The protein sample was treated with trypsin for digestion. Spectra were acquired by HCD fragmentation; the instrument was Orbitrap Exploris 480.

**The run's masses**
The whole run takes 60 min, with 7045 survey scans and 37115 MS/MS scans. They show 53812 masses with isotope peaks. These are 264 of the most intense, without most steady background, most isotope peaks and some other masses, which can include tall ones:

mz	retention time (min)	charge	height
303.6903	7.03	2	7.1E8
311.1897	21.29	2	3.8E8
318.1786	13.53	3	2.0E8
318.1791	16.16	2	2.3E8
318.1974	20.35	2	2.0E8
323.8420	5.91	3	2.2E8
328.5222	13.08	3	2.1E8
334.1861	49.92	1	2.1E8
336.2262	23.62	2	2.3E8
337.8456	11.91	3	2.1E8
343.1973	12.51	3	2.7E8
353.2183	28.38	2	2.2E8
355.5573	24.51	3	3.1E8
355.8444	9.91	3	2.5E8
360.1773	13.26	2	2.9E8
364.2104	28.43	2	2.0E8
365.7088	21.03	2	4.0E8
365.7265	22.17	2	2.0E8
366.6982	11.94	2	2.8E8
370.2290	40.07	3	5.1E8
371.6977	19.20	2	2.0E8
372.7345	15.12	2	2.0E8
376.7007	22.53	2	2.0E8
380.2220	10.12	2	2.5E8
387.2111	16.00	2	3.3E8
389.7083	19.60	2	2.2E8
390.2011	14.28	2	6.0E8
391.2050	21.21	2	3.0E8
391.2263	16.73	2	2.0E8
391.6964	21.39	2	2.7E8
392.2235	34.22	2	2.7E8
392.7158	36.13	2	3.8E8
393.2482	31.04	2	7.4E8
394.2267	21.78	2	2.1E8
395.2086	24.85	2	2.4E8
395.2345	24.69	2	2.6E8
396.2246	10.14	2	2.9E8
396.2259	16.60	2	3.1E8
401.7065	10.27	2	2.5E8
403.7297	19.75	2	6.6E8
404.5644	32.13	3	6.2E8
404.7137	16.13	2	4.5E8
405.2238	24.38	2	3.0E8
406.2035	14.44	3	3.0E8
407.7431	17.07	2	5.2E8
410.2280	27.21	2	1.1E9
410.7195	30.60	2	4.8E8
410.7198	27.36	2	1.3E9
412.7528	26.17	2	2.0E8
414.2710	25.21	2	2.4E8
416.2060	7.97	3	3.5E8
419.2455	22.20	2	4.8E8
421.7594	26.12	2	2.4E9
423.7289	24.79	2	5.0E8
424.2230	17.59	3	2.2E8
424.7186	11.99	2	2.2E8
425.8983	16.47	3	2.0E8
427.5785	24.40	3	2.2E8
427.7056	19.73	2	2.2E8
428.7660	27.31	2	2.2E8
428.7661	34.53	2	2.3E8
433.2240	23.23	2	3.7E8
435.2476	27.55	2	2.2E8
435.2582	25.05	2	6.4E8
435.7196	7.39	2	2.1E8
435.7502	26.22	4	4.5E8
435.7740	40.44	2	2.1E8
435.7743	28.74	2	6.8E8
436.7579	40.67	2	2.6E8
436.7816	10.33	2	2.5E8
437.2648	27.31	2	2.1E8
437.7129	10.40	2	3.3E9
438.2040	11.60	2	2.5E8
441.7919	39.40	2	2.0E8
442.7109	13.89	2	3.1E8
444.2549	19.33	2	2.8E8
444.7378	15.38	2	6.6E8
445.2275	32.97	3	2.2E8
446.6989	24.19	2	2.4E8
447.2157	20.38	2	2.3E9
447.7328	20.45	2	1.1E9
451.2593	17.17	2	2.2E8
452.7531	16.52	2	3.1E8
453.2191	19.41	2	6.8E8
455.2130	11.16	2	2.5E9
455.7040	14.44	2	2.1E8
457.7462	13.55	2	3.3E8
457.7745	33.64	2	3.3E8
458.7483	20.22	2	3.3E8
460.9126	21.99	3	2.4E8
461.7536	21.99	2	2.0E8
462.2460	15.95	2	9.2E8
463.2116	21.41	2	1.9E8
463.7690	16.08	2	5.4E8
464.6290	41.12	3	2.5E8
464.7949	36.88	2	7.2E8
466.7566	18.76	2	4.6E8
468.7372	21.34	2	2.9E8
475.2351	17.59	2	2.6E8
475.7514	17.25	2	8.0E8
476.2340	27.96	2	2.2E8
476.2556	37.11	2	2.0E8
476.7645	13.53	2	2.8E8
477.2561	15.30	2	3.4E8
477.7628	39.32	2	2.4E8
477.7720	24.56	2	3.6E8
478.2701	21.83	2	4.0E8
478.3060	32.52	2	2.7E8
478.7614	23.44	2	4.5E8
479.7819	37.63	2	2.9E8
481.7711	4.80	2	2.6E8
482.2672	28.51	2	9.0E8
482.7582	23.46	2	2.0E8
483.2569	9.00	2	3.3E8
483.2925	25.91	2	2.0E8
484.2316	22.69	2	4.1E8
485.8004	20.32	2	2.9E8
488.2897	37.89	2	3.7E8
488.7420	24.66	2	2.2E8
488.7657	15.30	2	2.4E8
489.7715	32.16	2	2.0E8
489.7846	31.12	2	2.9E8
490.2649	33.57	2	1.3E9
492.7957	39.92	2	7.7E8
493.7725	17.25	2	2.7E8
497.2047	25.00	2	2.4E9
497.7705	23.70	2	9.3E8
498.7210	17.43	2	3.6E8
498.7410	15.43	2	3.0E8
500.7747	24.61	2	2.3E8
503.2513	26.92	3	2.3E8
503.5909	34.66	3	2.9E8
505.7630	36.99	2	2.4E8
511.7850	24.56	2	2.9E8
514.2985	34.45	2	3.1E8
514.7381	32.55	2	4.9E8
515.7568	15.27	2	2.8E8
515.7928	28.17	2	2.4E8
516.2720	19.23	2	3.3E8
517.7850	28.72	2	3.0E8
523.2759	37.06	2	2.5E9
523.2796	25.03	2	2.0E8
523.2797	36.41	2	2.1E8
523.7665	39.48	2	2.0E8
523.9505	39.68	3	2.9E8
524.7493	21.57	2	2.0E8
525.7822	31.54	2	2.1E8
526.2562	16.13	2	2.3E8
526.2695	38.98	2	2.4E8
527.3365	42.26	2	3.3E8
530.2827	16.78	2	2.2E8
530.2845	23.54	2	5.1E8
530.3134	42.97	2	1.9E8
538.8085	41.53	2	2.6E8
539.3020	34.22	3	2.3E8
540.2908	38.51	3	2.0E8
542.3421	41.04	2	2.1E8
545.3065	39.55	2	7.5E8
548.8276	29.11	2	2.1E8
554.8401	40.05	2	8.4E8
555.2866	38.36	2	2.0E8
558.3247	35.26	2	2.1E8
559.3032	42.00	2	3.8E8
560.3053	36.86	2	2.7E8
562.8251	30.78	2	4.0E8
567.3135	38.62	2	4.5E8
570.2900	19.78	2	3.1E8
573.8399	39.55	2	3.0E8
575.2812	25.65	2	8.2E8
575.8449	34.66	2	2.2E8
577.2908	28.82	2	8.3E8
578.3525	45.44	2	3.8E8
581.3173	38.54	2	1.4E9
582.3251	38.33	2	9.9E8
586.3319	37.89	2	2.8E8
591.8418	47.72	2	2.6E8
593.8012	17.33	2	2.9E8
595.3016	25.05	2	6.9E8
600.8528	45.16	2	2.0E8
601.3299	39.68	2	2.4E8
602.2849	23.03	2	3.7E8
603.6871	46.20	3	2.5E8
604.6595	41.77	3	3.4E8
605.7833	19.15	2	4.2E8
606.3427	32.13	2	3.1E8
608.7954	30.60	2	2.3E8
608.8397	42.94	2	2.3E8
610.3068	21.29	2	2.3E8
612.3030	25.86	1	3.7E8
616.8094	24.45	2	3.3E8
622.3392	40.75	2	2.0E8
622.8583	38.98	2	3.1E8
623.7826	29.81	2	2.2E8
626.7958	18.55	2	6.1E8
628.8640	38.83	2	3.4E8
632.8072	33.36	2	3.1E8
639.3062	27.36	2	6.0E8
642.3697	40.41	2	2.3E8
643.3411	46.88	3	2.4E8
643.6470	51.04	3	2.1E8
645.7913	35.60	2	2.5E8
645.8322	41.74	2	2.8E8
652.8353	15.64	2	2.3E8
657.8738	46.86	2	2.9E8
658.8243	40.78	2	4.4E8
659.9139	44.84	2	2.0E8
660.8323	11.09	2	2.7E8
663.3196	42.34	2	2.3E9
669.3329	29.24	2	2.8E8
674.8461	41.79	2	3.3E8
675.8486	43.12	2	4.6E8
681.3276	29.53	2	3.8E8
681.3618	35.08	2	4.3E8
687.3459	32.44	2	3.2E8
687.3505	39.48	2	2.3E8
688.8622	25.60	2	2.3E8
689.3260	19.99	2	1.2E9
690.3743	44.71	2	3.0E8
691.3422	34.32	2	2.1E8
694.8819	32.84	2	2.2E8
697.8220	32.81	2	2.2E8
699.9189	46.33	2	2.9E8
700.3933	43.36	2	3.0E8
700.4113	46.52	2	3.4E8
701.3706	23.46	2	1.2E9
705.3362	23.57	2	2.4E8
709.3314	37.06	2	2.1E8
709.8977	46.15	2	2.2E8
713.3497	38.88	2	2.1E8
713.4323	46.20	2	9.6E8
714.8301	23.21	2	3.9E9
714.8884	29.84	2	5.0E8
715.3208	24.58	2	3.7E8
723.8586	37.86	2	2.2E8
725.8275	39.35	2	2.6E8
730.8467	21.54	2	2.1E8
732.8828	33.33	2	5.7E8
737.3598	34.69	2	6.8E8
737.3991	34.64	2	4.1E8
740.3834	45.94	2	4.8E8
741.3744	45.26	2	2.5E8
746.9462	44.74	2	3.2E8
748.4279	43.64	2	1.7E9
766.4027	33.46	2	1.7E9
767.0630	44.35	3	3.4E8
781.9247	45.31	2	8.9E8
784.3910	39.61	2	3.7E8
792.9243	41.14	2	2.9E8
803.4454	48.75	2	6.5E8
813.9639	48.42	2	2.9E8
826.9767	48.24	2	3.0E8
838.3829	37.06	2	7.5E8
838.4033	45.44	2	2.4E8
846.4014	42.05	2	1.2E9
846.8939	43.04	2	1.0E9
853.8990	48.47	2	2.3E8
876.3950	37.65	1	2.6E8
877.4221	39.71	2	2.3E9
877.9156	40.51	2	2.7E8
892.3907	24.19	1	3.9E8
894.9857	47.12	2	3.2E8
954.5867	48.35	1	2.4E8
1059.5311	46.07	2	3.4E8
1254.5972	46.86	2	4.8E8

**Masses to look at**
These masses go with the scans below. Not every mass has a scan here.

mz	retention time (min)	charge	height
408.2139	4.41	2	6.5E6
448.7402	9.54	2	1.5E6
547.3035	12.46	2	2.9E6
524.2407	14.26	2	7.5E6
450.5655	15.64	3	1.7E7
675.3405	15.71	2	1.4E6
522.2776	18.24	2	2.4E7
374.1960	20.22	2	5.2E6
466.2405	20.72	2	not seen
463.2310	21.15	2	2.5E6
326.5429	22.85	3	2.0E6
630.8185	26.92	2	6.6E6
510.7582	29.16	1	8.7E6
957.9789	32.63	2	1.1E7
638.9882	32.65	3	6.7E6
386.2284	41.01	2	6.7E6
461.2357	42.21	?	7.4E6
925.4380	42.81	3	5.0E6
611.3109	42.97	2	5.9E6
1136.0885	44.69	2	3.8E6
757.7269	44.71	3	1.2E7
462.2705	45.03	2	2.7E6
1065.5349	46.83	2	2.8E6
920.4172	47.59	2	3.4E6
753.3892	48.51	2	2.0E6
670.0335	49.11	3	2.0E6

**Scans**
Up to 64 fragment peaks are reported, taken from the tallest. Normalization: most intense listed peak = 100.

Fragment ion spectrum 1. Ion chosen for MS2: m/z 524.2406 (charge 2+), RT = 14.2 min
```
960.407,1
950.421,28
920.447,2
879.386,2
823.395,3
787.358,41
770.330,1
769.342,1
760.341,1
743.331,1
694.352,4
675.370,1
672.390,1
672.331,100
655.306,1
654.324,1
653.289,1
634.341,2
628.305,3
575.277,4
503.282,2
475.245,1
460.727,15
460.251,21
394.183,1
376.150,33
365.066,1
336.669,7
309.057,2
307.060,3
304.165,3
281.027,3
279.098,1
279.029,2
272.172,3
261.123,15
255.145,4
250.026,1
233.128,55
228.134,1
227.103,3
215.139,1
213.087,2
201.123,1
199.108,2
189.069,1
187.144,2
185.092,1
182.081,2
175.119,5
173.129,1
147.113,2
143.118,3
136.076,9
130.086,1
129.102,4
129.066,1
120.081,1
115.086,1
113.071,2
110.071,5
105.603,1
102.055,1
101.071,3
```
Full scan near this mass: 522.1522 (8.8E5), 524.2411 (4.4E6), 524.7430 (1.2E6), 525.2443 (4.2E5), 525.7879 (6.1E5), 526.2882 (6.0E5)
Candidates:
  PYDPDSTPR (99%)
Fragment assignments: 136.076 Y immonium | 175.119 y1 | 185.092 int. DP-CO | 199.108 int. TP | 213.087 int. DP | 233.128 a2 | 255.145 y2-NH3 | 261.123 b2 | 272.172 y2 | 279.098 int. YD | 336.669 y6²⁺ | 376.150 b3 | 394.183 y7²⁺ | 460.251 y4 | 575.277 y5 | 654.324 y6-H2O | 655.306 y6-NH3 | 672.331 y6 | 769.342 y7-H2O | 770.330 y7-NH3 | 787.358 y7 | 950.421 y8

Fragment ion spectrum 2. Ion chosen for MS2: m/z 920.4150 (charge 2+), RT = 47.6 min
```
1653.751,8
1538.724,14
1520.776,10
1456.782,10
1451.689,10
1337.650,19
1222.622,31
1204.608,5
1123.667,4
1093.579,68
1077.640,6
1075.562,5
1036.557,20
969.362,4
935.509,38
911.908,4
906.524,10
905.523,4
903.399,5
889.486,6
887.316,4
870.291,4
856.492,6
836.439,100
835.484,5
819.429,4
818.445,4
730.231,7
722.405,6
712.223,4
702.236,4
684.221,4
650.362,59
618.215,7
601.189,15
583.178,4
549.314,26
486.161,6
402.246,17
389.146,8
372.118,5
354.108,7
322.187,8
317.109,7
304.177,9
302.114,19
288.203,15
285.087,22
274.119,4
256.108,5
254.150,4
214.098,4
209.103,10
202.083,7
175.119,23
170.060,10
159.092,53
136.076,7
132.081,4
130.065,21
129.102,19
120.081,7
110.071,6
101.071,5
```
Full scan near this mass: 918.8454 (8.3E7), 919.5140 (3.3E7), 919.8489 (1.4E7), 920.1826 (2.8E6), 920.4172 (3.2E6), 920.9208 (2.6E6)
Candidates:
  WDSNDEGTVWTFNLR (99%)
Fragment assignments: 120.081 F immonium | 159.092 W immonium | 175.119 y1 | 202.083 int. SN | 274.119 a2 | 288.203 y2 | 302.114 b2 | 317.109 int. DSN | 389.146 b3 | 402.246 y3 | 486.161 b4-NH3 | 549.314 y4 | 601.189 b5-NH3 | 618.215 b5 | 650.362 y5 | 730.231 b6-NH3 | 836.439 y6 | 887.316 b8-H2O | 911.908 precursor-NH3²⁺ | 935.509 y7 | 1036.557 y8 | 1075.562 y9-H2O | 1093.579 y9 | 1204.608 y10-H2O | 1222.622 y10 | 1337.650 y11 | 1451.689 y12 | 1538.724 y13 | 1653.751 y14

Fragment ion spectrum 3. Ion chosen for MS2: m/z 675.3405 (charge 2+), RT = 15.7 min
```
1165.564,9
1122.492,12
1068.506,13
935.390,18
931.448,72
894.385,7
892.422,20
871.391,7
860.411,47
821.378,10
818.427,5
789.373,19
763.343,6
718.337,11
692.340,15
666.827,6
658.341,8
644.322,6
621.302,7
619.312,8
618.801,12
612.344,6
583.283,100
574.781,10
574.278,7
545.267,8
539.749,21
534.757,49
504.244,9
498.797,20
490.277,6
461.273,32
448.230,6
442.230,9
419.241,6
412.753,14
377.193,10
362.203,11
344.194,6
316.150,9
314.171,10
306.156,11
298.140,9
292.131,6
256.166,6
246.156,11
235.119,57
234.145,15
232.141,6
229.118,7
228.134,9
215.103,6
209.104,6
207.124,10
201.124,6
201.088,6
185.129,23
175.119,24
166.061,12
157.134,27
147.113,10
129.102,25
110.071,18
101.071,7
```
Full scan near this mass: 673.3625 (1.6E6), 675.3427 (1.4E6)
Candidates:
  IAPHAAAVDEEAR (99%)
Fragment assignments: 110.071 H immonium | 157.134 a2 | 175.119 y1 | 185.129 b2 | 201.088 int. EA | 207.124 int. PH-CO | 209.104 int. HA | 215.103 int. VD | 235.119 int. PH | 246.156 y2 | 306.156 int. APH | 377.193 int. APHA | 419.241 b4 | 448.230 int. PHAAA | 490.277 b5 | 504.244 y4 | 534.757 y10²⁺ | 574.278 y11-H2O²⁺ | 574.781 y11-H2O²⁺+i | 583.283 y11²⁺ | 618.801 y12²⁺ | 666.827 precursor-NH3²⁺ | 718.337 y6 | 789.373 y7 | 860.411 y8 | 931.448 y9 | 1068.506 y10 | 1165.564 y11

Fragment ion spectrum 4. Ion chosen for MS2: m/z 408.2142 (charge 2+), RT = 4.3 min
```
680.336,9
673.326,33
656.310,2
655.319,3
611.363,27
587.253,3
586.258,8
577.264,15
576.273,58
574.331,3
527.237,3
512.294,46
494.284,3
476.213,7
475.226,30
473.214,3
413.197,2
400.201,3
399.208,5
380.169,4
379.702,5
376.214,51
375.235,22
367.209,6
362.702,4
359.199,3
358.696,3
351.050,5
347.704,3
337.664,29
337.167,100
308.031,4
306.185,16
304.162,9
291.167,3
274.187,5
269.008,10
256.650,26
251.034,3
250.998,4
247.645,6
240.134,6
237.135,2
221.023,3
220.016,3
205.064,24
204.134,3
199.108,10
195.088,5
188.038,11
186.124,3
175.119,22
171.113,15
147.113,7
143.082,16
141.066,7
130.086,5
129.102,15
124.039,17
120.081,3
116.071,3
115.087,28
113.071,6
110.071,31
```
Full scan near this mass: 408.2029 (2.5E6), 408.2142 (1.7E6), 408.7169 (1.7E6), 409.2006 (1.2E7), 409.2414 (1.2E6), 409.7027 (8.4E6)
Candidates:
  GM[Oxidation]VHTVR (99%)
Fragment assignments: 110.071 H immonium | 141.066 b2-CH4SO | 175.119 y1 | 205.064 b2 | 240.134 b3-CH4SO | 247.645 y4-H2O²⁺ | 256.650 y4²⁺ | 274.187 y2 | 306.185 y5²⁺ | 347.704 y6-CH4SO²⁺ | 375.235 y3 | 376.214 precursor-CH4SO²⁺ | 379.702 y6²⁺ | 399.208 precursor-H2O²⁺ | 494.284 y4-H2O | 512.294 y4 | 611.363 y5
Probably co-isolated: HGGGAFSGK, charge 2, m/z 409.20; its peaks: 147.113 y1 | 195.088 b2 | 204.134 y2 | 291.167 y3 | 380.169 b5 | 527.237 b6 | 680.336 y8

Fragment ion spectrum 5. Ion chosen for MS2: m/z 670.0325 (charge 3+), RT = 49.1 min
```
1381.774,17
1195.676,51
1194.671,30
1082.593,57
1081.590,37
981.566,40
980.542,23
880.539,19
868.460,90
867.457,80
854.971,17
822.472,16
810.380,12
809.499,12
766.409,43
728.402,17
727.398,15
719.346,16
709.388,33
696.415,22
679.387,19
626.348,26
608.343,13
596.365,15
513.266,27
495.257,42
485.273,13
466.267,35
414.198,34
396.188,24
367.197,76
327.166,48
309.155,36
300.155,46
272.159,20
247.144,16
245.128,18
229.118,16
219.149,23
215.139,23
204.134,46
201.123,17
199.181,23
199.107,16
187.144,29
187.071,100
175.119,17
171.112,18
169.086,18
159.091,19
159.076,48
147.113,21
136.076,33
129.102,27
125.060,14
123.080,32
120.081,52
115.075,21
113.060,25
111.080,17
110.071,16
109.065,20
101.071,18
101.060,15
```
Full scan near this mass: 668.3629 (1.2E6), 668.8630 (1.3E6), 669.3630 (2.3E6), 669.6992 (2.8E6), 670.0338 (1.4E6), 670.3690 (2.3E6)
Candidates: no peptide assigned
Seems to contain ions of: DAIPTQSVLTITSNVVYGK, charge 3, m/z 669.36; its peaks: 147.113 y1 | 187.071 b2 | 204.134 y2 | 300.155 b3 | 367.197 y3 | 466.267 y4 | 766.409 y7 | 867.457 y8 | 980.542 y9 | 1081.590 y10 | 1194.671 y11

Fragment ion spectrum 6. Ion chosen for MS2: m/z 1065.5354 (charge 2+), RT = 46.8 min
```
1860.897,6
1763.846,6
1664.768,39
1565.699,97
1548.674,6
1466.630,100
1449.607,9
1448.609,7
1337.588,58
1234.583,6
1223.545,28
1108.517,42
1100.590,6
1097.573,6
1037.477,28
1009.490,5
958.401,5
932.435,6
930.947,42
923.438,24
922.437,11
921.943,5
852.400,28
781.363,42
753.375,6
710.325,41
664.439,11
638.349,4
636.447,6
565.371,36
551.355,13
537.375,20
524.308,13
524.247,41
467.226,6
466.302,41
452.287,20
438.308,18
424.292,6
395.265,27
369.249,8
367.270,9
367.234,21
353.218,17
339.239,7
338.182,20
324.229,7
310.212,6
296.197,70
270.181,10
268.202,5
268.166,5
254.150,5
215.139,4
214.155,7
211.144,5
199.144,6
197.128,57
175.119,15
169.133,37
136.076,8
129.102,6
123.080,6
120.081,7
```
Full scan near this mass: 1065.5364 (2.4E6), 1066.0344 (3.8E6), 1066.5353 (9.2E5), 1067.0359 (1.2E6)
Candidates:
  VGLPVVVENDANAAAWGEYR (99%)
Fragment assignments: 129.102 a2 | 136.076 Y immonium | 169.133 int. PV-CO | 175.119 y1 | 197.128 int. PV | 199.144 int. VV | 211.144 int. LP | 268.166 int. GLP | 270.181 b3 | 296.197 int. PVV | 310.212 int. LPV | 338.182 y2 | 339.239 a4 | 367.234 b4 | 395.265 int. PVVV | 438.308 a5 | 466.302 b5 | 467.226 y3 | 524.247 y4 | 524.308 int. PVVVE | 537.375 a6 | 565.371 b6 | 636.447 a7 | 638.349 int. PVVVEN | 664.439 b7 | 710.325 y5 | 781.363 y6 | 852.400 y7 | 921.943 y17-H2O²⁺ | 922.437 y17-NH3²⁺ | 923.438 y8 | 930.947 y17²⁺ | 1037.477 y9 | 1108.517 y10 | 1223.545 y11 | 1337.588 y12 | 1448.609 y13-H2O | 1449.607 y13-NH3 | 1466.630 y13 | 1548.674 y14-NH3 | 1565.699 y14 | 1664.768 y15 | 1763.846 y16 | 1860.897 y17

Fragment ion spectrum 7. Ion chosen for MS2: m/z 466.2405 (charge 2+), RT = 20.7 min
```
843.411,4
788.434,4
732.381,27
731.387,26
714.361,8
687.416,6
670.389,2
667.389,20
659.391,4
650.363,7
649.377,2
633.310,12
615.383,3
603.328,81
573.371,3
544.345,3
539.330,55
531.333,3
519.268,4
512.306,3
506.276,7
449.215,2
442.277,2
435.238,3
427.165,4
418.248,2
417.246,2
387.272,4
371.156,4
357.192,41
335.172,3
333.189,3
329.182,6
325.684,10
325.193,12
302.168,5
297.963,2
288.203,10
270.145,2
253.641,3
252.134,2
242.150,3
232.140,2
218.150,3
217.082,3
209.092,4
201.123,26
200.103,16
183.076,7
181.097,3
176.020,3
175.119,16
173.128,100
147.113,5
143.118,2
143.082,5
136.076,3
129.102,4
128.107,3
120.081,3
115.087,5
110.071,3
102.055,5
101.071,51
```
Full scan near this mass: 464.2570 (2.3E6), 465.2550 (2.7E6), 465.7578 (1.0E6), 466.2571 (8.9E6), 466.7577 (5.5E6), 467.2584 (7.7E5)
Candidates:
  AQVNWTGR (90%)
Fragment assignments: 101.071 Q immonium | 175.119 y1 | 183.076 b2-NH3 | 200.103 b2 | 232.140 y2 | 333.189 y3 | 519.268 y4 | 633.310 y5 | 714.361 y6-H2O | 732.381 y6 | 843.411 y7-NH3

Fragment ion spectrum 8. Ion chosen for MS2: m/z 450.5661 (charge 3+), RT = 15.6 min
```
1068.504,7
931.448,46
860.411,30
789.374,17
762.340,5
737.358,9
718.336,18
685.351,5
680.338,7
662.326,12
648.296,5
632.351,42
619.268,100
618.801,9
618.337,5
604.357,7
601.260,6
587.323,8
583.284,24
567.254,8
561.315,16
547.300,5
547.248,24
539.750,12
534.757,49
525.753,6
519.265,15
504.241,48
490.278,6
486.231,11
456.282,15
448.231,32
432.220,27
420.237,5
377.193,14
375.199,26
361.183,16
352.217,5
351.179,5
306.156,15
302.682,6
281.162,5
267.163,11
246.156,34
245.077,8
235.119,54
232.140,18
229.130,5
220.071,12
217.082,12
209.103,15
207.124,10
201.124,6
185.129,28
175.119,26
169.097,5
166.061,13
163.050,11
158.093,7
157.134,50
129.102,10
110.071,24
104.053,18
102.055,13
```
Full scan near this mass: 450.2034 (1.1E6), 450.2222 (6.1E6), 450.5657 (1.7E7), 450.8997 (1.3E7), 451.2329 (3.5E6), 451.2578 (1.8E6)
The same neutral mass as scan 3, in a different charge state and at about the same time. Shared peaks include that scan's y6, y7, y8, y9, y10, y10²⁺, y11²⁺ and y12²⁺.
Candidates:
  IAPHAAAVDEEAR (99%)
Fragment assignments: 102.055 E immonium | 110.071 H immonium | 157.134 a2 | 158.093 y1-NH3 | 169.097 int. AP | 175.119 y1 | 185.129 b2 | 207.124 int. PH-CO | 209.103 int. HA | 217.082 int. DE-CO | 229.130 y2-NH3 | 235.119 int. PH | 245.077 int. DE | 246.156 y2 | 281.162 b6²⁺ | 306.156 int. APH | 351.179 int. HAAA | 375.199 y3 | 377.193 int. APHA | 448.231 int. PHAAA | 486.231 y4-H2O | 490.278 b5 | 504.241 y4 | 525.753 y10-H2O²⁺ | 534.757 y10²⁺ | 547.300 int. PHAAAV | 561.315 b6 | 583.284 y11²⁺ | 601.260 y5-H2O | 604.357 a7 | 618.801 y12²⁺ | 619.268 y5 | 632.351 b7 | 718.336 y6 | 789.374 y7 | 860.411 y8 | 931.448 y9 | 1068.504 y10
Probably co-isolated: KVEVMNTDAEGR, charge 3, m/z 450.22; its peaks: 232.140 y2 | 361.183 y3 | 432.220 y4 | 456.282 b4 | 547.248 y5 | 587.323 b5 | 648.296 y6 | 762.340 y7

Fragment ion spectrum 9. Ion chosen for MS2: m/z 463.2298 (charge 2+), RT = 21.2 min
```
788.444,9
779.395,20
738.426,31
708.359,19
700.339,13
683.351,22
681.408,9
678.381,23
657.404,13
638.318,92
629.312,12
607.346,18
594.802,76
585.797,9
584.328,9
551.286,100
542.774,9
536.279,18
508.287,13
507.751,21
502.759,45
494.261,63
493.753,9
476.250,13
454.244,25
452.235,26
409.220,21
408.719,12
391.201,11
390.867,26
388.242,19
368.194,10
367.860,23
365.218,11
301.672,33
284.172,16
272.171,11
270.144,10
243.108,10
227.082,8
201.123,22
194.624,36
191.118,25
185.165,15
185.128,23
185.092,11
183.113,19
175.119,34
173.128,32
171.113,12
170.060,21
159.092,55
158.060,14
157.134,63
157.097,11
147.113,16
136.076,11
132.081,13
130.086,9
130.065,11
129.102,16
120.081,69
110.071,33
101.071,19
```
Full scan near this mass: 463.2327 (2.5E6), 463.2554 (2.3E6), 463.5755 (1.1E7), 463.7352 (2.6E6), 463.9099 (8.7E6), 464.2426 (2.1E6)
Candidates:
  GGQFYTPR (45%)
Fragment assignments: 101.071 Q immonium | 120.081 F immonium | 136.076 Y immonium | 175.119 y1 | 243.108 b3 | 272.171 y2 | 536.279 y4 | 683.351 y5

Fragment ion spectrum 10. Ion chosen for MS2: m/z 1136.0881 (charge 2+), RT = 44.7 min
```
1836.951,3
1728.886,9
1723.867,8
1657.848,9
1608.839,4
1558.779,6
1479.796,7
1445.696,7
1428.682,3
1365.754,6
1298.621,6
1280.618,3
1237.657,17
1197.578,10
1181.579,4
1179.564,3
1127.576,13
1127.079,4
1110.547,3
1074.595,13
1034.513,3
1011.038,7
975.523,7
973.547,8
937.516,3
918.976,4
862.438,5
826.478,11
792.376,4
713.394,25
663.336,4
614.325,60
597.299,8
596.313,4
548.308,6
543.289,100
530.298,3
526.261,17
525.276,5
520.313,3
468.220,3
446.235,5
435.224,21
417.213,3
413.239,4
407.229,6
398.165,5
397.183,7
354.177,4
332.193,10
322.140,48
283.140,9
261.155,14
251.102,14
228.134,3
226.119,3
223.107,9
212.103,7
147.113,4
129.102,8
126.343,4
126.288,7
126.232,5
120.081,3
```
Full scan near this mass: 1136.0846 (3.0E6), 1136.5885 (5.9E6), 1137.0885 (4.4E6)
Candidates:
  SYALLDENKYTFIVAPNANK (99%)
Fragment assignments: 120.081 F immonium | 129.102 y1-H2O | 147.113 y1 | 212.103 int. PN | 223.107 a2 | 251.102 b2 | 261.155 y2 | 283.140 int. APN | 322.140 b3 | 332.193 y3 | 354.177 int. APNA | 397.183 int. PNAN | 407.229 a4 | 413.239 int. ALLD | 417.213 b4-H2O | 435.224 b4 | 446.235 y4 | 520.313 a5 | 526.261 y5-NH3 | 530.298 b5-H2O | 543.289 y5 | 548.308 b5 | 597.299 y6-NH3 | 614.325 y6 | 663.336 b6 | 713.394 y7 | 792.376 b7 | 826.478 y8 | 862.438 y15²⁺ | 918.976 y16²⁺ | 973.547 y9 | 975.523 y17²⁺ | 1011.038 y18²⁺ | 1034.513 b9 | 1074.595 y10 | 1127.079 precursor-H2O²⁺ | 1127.576 precursor-NH3²⁺ | 1179.564 b10-H2O | 1197.578 b10 | 1237.657 y11 | 1280.618 b11-H2O | 1298.621 b11 | 1365.754 y12 | 1445.696 b12 | 1479.796 y13 | 1558.779 b13 | 1608.839 y14 | 1657.848 b14 | 1723.867 y15 | 1728.886 b15 | 1836.951 y16

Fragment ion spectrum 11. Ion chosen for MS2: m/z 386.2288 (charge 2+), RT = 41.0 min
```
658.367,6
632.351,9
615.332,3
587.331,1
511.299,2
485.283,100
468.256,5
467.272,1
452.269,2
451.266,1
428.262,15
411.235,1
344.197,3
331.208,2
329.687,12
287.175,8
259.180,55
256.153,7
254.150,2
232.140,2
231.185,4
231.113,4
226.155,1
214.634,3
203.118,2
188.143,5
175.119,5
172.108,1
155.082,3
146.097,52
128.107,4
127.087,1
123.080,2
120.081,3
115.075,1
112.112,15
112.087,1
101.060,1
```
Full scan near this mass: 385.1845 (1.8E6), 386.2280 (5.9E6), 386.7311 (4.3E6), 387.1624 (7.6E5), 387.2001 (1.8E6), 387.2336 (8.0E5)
Candidates:
  [Delta:H(2)C(2)]-IFGPVGR (75%)
Fragment assignments: 112.087 R-NH3 immonium | 112.112 a1 | 120.081 F immonium | 127.087 int. GP-CO | 155.082 int. GP | 175.119 y1 | 214.634 y4²⁺ | 232.140 y2 | 254.150 int. GPV | 259.180 a2 | 287.175 b2 | 331.208 y3 | 344.197 b3 | 411.235 y4-NH3 | 428.262 y4 | 468.256 y5-NH3 | 485.283 y5 | 632.351 y6

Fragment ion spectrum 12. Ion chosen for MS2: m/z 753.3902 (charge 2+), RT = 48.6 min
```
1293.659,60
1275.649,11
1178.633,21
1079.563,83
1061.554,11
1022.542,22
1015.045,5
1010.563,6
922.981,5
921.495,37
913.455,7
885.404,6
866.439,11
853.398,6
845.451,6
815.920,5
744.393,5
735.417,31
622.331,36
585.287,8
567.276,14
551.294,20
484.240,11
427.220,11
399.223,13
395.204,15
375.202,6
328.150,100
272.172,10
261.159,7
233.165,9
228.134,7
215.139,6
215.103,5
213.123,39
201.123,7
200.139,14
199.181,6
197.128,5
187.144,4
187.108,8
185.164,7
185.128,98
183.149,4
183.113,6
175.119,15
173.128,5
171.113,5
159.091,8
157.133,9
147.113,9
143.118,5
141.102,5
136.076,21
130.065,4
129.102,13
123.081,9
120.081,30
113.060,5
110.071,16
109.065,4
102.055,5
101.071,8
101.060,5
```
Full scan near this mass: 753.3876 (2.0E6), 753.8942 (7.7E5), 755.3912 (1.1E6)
Candidates:
  [Delta:H(2)C(2)]-SVDVGTWIAGVGYR (55%)
Fragment assignments: 136.076 Y immonium | 159.091 W immonium | 175.119 y1 | 185.128 a2 | 187.108 int. VD-CO | 213.123 b2 | 215.103 int. VD | 228.134 int. AGV | 328.150 b3 | 395.204 y3 | 399.223 a4 | 427.220 b4 | 484.240 b5 | 551.294 y5 | 567.276 b6-H2O | 585.287 b6 | 622.331 y6 | 735.417 y7 | 866.439 b8-H2O | 921.495 y8 | 1022.542 y9 | 1061.554 y10-H2O | 1079.563 y10 | 1178.633 y11 | 1275.649 y12-H2O | 1293.659 y12

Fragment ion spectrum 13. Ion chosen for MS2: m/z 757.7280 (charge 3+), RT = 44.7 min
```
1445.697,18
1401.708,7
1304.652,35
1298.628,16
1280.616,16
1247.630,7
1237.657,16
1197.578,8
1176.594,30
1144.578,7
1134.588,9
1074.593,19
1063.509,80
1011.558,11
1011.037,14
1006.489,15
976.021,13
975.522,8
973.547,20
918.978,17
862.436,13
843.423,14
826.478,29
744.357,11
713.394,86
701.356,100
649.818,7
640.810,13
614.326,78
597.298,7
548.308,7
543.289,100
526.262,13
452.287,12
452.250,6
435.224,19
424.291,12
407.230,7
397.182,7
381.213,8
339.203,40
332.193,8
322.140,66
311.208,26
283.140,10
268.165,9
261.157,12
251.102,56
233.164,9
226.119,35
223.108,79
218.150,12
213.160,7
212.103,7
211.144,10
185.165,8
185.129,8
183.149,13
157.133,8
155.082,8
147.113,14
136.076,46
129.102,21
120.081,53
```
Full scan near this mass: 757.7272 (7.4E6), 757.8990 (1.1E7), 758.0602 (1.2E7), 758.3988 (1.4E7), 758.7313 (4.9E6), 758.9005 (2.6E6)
The same neutral mass as scan 10, in a different charge state and at about the same time. Shared peaks include scan 10's y8, y9, y10, y11, y15²⁺, y16²⁺, y17²⁺ and y18²⁺.
Candidates:
  SYALLDENKYTFIVAPNANK (99%)
Fragment assignments: 120.081 F immonium | 129.102 y1-H2O | 136.076 Y immonium | 147.113 y1 | 157.133 int. AL-CO | 185.129 int. AL | 185.165 int. IV-CO | 212.103 int. PN | 213.160 int. IV | 223.108 a2 | 251.102 b2 | 261.157 y2 | 283.140 int. APN | 322.140 b3 | 332.193 y3 | 397.182 int. PNAN | 407.230 a4 | 435.224 b4 | 526.262 y5-NH3 | 543.289 y5 | 548.308 b5 | 597.298 y6-NH3 | 614.326 y6 | 640.810 b11-H2O²⁺ | 649.818 b11²⁺ | 713.394 y7 | 826.478 y8 | 862.436 y15²⁺ | 918.978 y16²⁺ | 973.547 y9 | 975.522 y17²⁺ | 976.021 y17²⁺+i | 1011.037 y18²⁺ | 1074.593 y10 | 1197.578 b10 | 1237.657 y11 | 1280.616 b11-H2O | 1298.628 b11 | 1445.697 b12
Probably co-isolated: LPGAIGYVEYAYAK, charge 2, m/z 757.90; its peaks: 211.144 b2 | 218.150 y2 | 268.165 b3 | 339.203 b4 | 381.213 y3 | 452.250 y4 | 452.287 b5 | 744.357 y6 | 843.423 y7 | 1006.489 y8 | 1063.509 y9 | 1134.588 b11 | 1176.594 y10 | 1247.630 y11 | 1304.652 y12 | 1401.708 y13

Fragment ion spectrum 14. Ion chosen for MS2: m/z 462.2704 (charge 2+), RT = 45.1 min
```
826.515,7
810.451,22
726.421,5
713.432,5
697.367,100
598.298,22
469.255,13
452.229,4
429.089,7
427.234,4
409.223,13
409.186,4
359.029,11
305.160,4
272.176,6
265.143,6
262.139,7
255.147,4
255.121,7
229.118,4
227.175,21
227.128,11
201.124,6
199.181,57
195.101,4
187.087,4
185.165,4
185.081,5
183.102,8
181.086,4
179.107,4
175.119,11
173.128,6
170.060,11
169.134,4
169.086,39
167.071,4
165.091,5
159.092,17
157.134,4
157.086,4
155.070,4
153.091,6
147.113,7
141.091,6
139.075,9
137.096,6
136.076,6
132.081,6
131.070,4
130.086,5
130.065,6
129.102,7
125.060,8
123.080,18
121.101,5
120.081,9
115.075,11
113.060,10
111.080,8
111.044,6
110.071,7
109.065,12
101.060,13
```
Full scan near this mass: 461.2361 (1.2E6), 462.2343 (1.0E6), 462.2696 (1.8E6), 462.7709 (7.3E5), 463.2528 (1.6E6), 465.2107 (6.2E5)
Candidates:
  IIVEFFR (90%)
Fragment assignments: 120.081 F immonium | 175.119 y1 | 199.181 a2 | 227.175 b2 | 305.160 y2-NH3 | 452.229 y3-NH3 | 469.255 y3 | 598.298 y4 | 697.367 y5 | 810.451 y6

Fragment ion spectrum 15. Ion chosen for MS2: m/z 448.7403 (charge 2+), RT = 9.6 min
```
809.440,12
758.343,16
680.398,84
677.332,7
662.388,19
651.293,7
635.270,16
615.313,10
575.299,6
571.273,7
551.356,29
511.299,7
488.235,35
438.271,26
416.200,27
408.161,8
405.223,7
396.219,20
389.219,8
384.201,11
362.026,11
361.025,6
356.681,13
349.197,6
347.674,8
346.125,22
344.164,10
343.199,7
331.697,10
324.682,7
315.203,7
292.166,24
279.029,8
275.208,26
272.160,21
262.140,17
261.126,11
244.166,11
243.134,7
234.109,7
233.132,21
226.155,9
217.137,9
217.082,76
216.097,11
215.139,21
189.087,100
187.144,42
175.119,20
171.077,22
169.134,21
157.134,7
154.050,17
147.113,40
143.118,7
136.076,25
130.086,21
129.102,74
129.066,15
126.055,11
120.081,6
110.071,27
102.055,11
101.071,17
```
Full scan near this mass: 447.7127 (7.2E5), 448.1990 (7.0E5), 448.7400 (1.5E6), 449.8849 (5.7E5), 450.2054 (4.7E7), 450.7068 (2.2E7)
Candidates:
  SEELYKK (99%)
Fragment assignments: 102.055 E immonium | 129.102 y1-H2O | 130.086 y1-NH3 | 136.076 Y immonium | 147.113 y1 | 189.087 a2 | 215.139 int. EL-CO | 217.082 b2 | 243.134 int. EL | 275.208 y2 | 292.166 int. YK | 331.697 y5-H2O²⁺ | 346.125 b3 | 396.219 y6-H2O²⁺ | 405.223 y6²⁺ | 438.271 y3 | 551.356 y4 | 662.388 y5-H2O | 680.398 y5 | 809.440 y6

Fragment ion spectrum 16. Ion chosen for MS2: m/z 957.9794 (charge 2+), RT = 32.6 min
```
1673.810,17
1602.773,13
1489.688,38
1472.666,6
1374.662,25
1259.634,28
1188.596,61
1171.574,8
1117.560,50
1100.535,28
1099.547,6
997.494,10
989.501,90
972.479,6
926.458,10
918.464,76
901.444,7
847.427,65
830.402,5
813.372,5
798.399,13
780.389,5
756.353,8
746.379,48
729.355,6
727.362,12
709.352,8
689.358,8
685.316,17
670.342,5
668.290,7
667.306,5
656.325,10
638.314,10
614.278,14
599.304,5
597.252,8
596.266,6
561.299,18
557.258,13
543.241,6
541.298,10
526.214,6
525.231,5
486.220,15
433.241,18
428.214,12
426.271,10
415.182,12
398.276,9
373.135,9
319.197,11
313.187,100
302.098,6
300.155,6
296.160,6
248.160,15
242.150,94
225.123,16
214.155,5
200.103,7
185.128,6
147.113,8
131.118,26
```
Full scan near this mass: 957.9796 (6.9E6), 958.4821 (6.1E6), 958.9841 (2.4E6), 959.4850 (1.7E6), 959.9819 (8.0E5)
Candidates:
  LQALDDAAQAATGQQNATK (99%)
Fragment assignments: 147.113 y1 | 185.128 int. AL | 200.103 int. QA | 214.155 a2 | 225.123 b2-NH3 | 242.150 b2 | 248.160 y2 | 296.160 b3-NH3 | 300.155 int. ALD | 302.098 int. DDA | 313.187 b3 | 319.197 y3 | 373.135 int. DDAA | 398.276 a4 | 415.182 int. ALDD | 426.271 b4 | 428.214 int. QALD | 433.241 y4 | 541.298 b5 | 561.299 y5 | 638.314 b6-H2O | 656.325 b6 | 689.358 y6 | 709.352 b7-H2O | 727.362 b7 | 729.355 y7-NH3 | 746.379 y7 | 780.389 b8-H2O | 798.399 b8 | 830.402 y8-NH3 | 847.427 y8 | 901.444 y18²⁺ | 918.464 y9 | 926.458 b9 | 972.479 y10-NH3 | 989.501 y10 | 997.494 b10 | 1099.547 y11-H2O | 1100.535 y11-NH3 | 1117.560 y11 | 1171.574 y12-NH3 | 1188.596 y12 | 1259.634 y13 | 1374.662 y14 | 1472.666 y15-NH3 | 1489.688 y15 | 1602.773 y16 | 1673.810 y17

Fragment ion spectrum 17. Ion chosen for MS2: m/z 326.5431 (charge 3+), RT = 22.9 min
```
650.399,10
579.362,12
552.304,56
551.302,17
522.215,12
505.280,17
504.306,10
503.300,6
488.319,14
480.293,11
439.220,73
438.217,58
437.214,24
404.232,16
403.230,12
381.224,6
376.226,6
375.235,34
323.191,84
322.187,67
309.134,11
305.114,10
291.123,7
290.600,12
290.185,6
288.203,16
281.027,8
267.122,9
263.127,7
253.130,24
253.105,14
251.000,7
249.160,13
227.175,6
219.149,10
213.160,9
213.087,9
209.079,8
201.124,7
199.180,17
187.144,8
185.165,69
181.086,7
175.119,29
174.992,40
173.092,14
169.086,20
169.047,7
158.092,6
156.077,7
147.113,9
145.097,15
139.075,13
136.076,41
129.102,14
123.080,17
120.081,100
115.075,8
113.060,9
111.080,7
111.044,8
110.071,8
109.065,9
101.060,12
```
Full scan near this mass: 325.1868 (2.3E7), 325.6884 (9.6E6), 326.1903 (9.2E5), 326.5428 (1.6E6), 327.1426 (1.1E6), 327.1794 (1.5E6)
Candidates:
  LITAVVKPH (90%)
Fragment assignments: 110.071 H immonium | 156.077 y1 | 199.180 a2 | 227.175 b2 | 253.130 y2 | 290.185 y5²⁺ | 376.226 y7²⁺ | 381.224 y3 | 480.293 y4 | 579.362 y5 | 650.399 y6

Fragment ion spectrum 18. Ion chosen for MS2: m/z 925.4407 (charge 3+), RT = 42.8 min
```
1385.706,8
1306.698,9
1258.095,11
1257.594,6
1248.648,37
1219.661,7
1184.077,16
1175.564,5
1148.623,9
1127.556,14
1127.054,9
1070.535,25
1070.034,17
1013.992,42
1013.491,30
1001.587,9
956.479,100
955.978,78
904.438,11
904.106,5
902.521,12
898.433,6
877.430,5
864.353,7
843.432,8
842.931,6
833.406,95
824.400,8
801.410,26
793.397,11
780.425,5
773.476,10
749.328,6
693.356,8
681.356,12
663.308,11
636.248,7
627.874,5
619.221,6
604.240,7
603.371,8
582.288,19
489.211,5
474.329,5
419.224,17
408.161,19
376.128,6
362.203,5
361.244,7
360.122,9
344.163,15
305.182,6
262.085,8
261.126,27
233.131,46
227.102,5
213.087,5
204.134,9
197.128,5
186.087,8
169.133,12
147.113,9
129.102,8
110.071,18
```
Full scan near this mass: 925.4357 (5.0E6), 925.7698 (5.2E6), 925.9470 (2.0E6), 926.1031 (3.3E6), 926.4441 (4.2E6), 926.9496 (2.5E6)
Candidates:
  M[Oxidation]LM[Oxidation]NNLDPEVAEHPEELVVYGGTGK (99%)
Fragment assignments: 110.071 H immonium | 129.102 y1-H2O | 147.113 y1 | 197.128 b2-CH4SO | 204.134 y2 | 213.087 int. DP | 227.102 int. PE | 233.131 a2 | 261.126 b2 | 262.085 int. M[Oxidation]N | 305.182 y3 | 344.163 b3-CH4SO | 362.203 y4 | 376.128 int. M[Oxidation]NN | 408.161 b3 | 419.224 y5 | 489.211 int. LM[Oxidation]NN | 582.288 y6 | 619.221 b5-NH3 | 636.248 b5 | 663.308 int. PEVAEH | 681.356 y7 | 693.356 y13²⁺ | 749.328 b6 | 780.425 y8 | 793.397 y15²⁺ | 842.931 y16²⁺ | 843.432 y16²⁺+i | 864.353 b7 | 904.106 precursor-CH4SO³⁺ | 904.438 precursor-CH4SO³⁺+i | 955.978 y18²⁺ | 956.479 y18²⁺+i | 1013.491 y19²⁺ | 1013.992 y19²⁺+i | 1070.034 y20²⁺ | 1070.535 y20²⁺+i | 1127.054 y21²⁺ | 1127.556 y21²⁺+i | 1175.564 y22-NH3²⁺ | 1184.077 y22²⁺ | 1248.648 y12 | 1257.594 y23²⁺ | 1258.095 y23²⁺+i | 1385.706 y13

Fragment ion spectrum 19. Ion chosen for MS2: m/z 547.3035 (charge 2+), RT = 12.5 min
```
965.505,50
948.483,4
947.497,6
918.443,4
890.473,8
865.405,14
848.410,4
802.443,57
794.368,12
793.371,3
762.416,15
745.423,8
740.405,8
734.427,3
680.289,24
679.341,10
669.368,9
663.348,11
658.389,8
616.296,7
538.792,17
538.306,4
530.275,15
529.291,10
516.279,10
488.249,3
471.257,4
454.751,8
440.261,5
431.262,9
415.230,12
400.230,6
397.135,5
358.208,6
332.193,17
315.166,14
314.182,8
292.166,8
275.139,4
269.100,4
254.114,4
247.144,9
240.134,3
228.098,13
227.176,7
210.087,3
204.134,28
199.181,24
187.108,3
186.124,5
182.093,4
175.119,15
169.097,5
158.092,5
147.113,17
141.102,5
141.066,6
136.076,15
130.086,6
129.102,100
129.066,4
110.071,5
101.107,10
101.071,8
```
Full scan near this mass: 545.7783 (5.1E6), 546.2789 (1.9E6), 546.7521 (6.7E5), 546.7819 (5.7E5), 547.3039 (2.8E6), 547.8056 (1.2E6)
Candidates:
  KYGSGGLVQGK (99%)
Fragment assignments: 101.071 Q immonium | 101.107 a1 | 129.102 y1-H2O | 130.086 y1-NH3 | 136.076 Y immonium | 147.113 y1 | 186.124 y2-H2O | 187.108 y2-NH3 | 204.134 y2 | 275.139 b2-NH3 | 292.166 b2 | 314.182 y3-H2O | 315.166 y3-NH3 | 332.193 y3 | 431.262 y4 | 538.792 precursor-NH3²⁺ | 658.389 y7 | 663.348 b7 | 745.423 y8 | 762.416 b8 | 802.443 y9 | 890.473 b9 | 947.497 b10 | 948.483 y10-NH3 | 965.505 y10

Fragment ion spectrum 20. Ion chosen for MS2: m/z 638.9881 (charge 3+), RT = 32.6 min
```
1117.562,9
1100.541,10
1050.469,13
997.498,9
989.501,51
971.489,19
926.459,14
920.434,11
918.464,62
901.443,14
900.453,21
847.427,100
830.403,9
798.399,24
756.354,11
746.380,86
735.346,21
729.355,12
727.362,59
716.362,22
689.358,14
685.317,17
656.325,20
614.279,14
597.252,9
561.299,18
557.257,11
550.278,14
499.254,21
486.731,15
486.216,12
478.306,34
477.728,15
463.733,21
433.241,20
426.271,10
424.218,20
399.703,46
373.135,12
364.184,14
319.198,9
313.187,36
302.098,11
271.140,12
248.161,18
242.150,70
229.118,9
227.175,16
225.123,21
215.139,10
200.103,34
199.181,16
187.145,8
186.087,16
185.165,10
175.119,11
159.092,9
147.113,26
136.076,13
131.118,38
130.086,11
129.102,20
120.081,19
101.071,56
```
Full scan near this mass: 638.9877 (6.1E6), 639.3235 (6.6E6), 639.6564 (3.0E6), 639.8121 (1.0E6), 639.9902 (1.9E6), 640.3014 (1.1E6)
Same neutral mass as scan 16, at another charge and at about the same time. Shared peaks include scan 16's y5, y6, y7, y8, y9, y10, y11 and y18²⁺.
Candidates:
  LQALDDAAQAATGQQNATK (99%)
Fragment assignments: 101.071 Q immonium | 129.102 y1-H2O | 130.086 y1-NH3 | 147.113 y1 | 186.087 int. GQ | 200.103 int. QA | 225.123 b2-NH3 | 229.118 int. LD | 242.150 b2 | 248.161 y2 | 271.140 int. AAQ | 302.098 int. DDA | 313.187 b3 | 319.198 y3 | 373.135 int. DDAA | 424.218 y8²⁺ | 426.271 b4 | 433.241 y4 | 550.278 y11-H2O²⁺ | 561.299 y5 | 656.325 b6 | 689.358 y6 | 727.362 b7 | 729.355 y7-NH3 | 746.380 y7 | 798.399 b8 | 830.403 y8-NH3 | 847.427 y8 | 900.453 y9-H2O | 901.443 y18²⁺ | 918.464 y9 | 926.459 b9 | 971.489 y10-H2O | 989.501 y10 | 997.498 b10 | 1100.541 y11-NH3 | 1117.562 y11

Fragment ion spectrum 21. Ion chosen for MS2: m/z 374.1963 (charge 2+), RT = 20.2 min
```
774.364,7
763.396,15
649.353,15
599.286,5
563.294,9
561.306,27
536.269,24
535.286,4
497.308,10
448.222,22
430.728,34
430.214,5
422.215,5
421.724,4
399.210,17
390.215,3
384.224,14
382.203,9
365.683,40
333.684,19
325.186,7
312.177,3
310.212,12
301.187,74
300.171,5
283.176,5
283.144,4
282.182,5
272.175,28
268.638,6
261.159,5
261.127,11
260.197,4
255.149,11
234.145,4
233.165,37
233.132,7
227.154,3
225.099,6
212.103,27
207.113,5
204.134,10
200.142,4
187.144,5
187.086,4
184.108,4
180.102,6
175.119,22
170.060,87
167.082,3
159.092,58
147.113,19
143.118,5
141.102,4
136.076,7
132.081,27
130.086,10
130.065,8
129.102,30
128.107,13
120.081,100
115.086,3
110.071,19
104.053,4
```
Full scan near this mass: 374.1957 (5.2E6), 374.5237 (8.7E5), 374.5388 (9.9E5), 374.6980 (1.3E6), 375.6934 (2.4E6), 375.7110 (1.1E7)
Candidates:
  KGNM[Oxidation]PGK (90%)
Fragment assignments: 104.053 M immonium | 129.102 y1-H2O | 130.086 y1-NH3 | 147.113 y1 | 204.134 y2 | 272.175 a3 | 283.176 y3-H2O | 301.187 y3 | 365.683 precursor-NH3²⁺ | 384.224 y4-CH4SO | 430.214 y4-H2O | 448.222 y4
Probably co-isolated: FLPNLHSHR, charge 3, m/z 374.21; its peaks: 175.119 y1 | 261.159 b2 | 312.177 y2 | 399.210 y3 | 536.269 y4 | 649.353 y5 | 763.396 y6

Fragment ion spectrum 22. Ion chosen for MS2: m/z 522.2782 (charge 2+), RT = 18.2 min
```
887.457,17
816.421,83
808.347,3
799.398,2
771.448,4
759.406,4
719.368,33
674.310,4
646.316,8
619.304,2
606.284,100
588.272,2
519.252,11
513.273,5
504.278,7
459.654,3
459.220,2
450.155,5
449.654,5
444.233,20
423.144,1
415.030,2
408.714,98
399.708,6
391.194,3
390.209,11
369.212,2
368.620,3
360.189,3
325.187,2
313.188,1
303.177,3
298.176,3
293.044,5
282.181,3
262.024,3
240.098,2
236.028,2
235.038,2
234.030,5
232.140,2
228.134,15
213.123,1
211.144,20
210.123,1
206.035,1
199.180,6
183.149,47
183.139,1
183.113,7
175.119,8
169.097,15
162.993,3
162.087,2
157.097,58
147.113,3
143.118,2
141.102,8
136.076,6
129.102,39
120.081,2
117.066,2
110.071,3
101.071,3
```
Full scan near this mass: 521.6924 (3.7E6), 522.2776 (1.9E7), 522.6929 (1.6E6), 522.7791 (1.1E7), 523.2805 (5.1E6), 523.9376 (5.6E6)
Candidates:
  GVAPISESAGR (99%)
Fragment assignments: 129.102 a2 | 141.102 int. AP-CO | 157.097 b2 | 169.097 int. AP | 175.119 y1 | 183.149 int. PI-CO | 210.123 b3-H2O | 211.144 int. PI | 228.134 b3 | 232.140 y2 | 282.181 int. API | 298.176 int. PIS | 303.177 y3 | 325.187 b4 | 360.189 y7²⁺ | 369.212 int. APIS | 390.209 y4 | 399.708 y8-H2O²⁺ | 408.714 y8²⁺ | 444.233 y9²⁺ | 513.273 precursor-H2O²⁺ | 519.252 y5 | 588.272 y6-H2O | 606.284 y6 | 719.368 y7 | 799.398 y8-NH3 | 816.421 y8 | 887.457 y9

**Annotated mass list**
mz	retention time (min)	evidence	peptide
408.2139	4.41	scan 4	GM[Oxidation]VHTVR
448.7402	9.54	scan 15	SEELYKK
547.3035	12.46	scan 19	KYGSGGLVQGK
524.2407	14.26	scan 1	PYDPDSTPR
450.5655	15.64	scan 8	IAPHAAAVDEEAR
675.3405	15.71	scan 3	IAPHAAAVDEEAR
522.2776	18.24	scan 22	GVAPISESAGR
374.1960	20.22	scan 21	KGNM[Oxidation]PGK
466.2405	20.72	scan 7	AQVNWTGR
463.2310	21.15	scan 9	GGQFYTPR (only a guess)
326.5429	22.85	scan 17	LITAVVKPH
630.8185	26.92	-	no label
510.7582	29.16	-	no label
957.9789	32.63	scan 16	LQALDDAAQAATGQQNATK
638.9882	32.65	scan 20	LQALDDAAQAATGQQNATK
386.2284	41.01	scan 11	[Delta:H(2)C(2)]-IFGPVGR (uncertain)
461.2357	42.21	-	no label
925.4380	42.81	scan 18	M[Oxidation]LM[Oxidation]NNLDPEVAEHPEELVVYGGTGK
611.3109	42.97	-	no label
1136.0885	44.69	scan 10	SYALLDENKYTFIVAPNANK
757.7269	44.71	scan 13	SYALLDENKYTFIVAPNANK
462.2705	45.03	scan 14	IIVEFFR
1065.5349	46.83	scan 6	VGLPVVVENDANAAAWGEYR
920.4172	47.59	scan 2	WDSNDEGTVWTFNLR
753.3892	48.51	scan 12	[Delta:H(2)C(2)]-SVDVGTWIAGVGYR (uncertain)
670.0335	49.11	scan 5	no label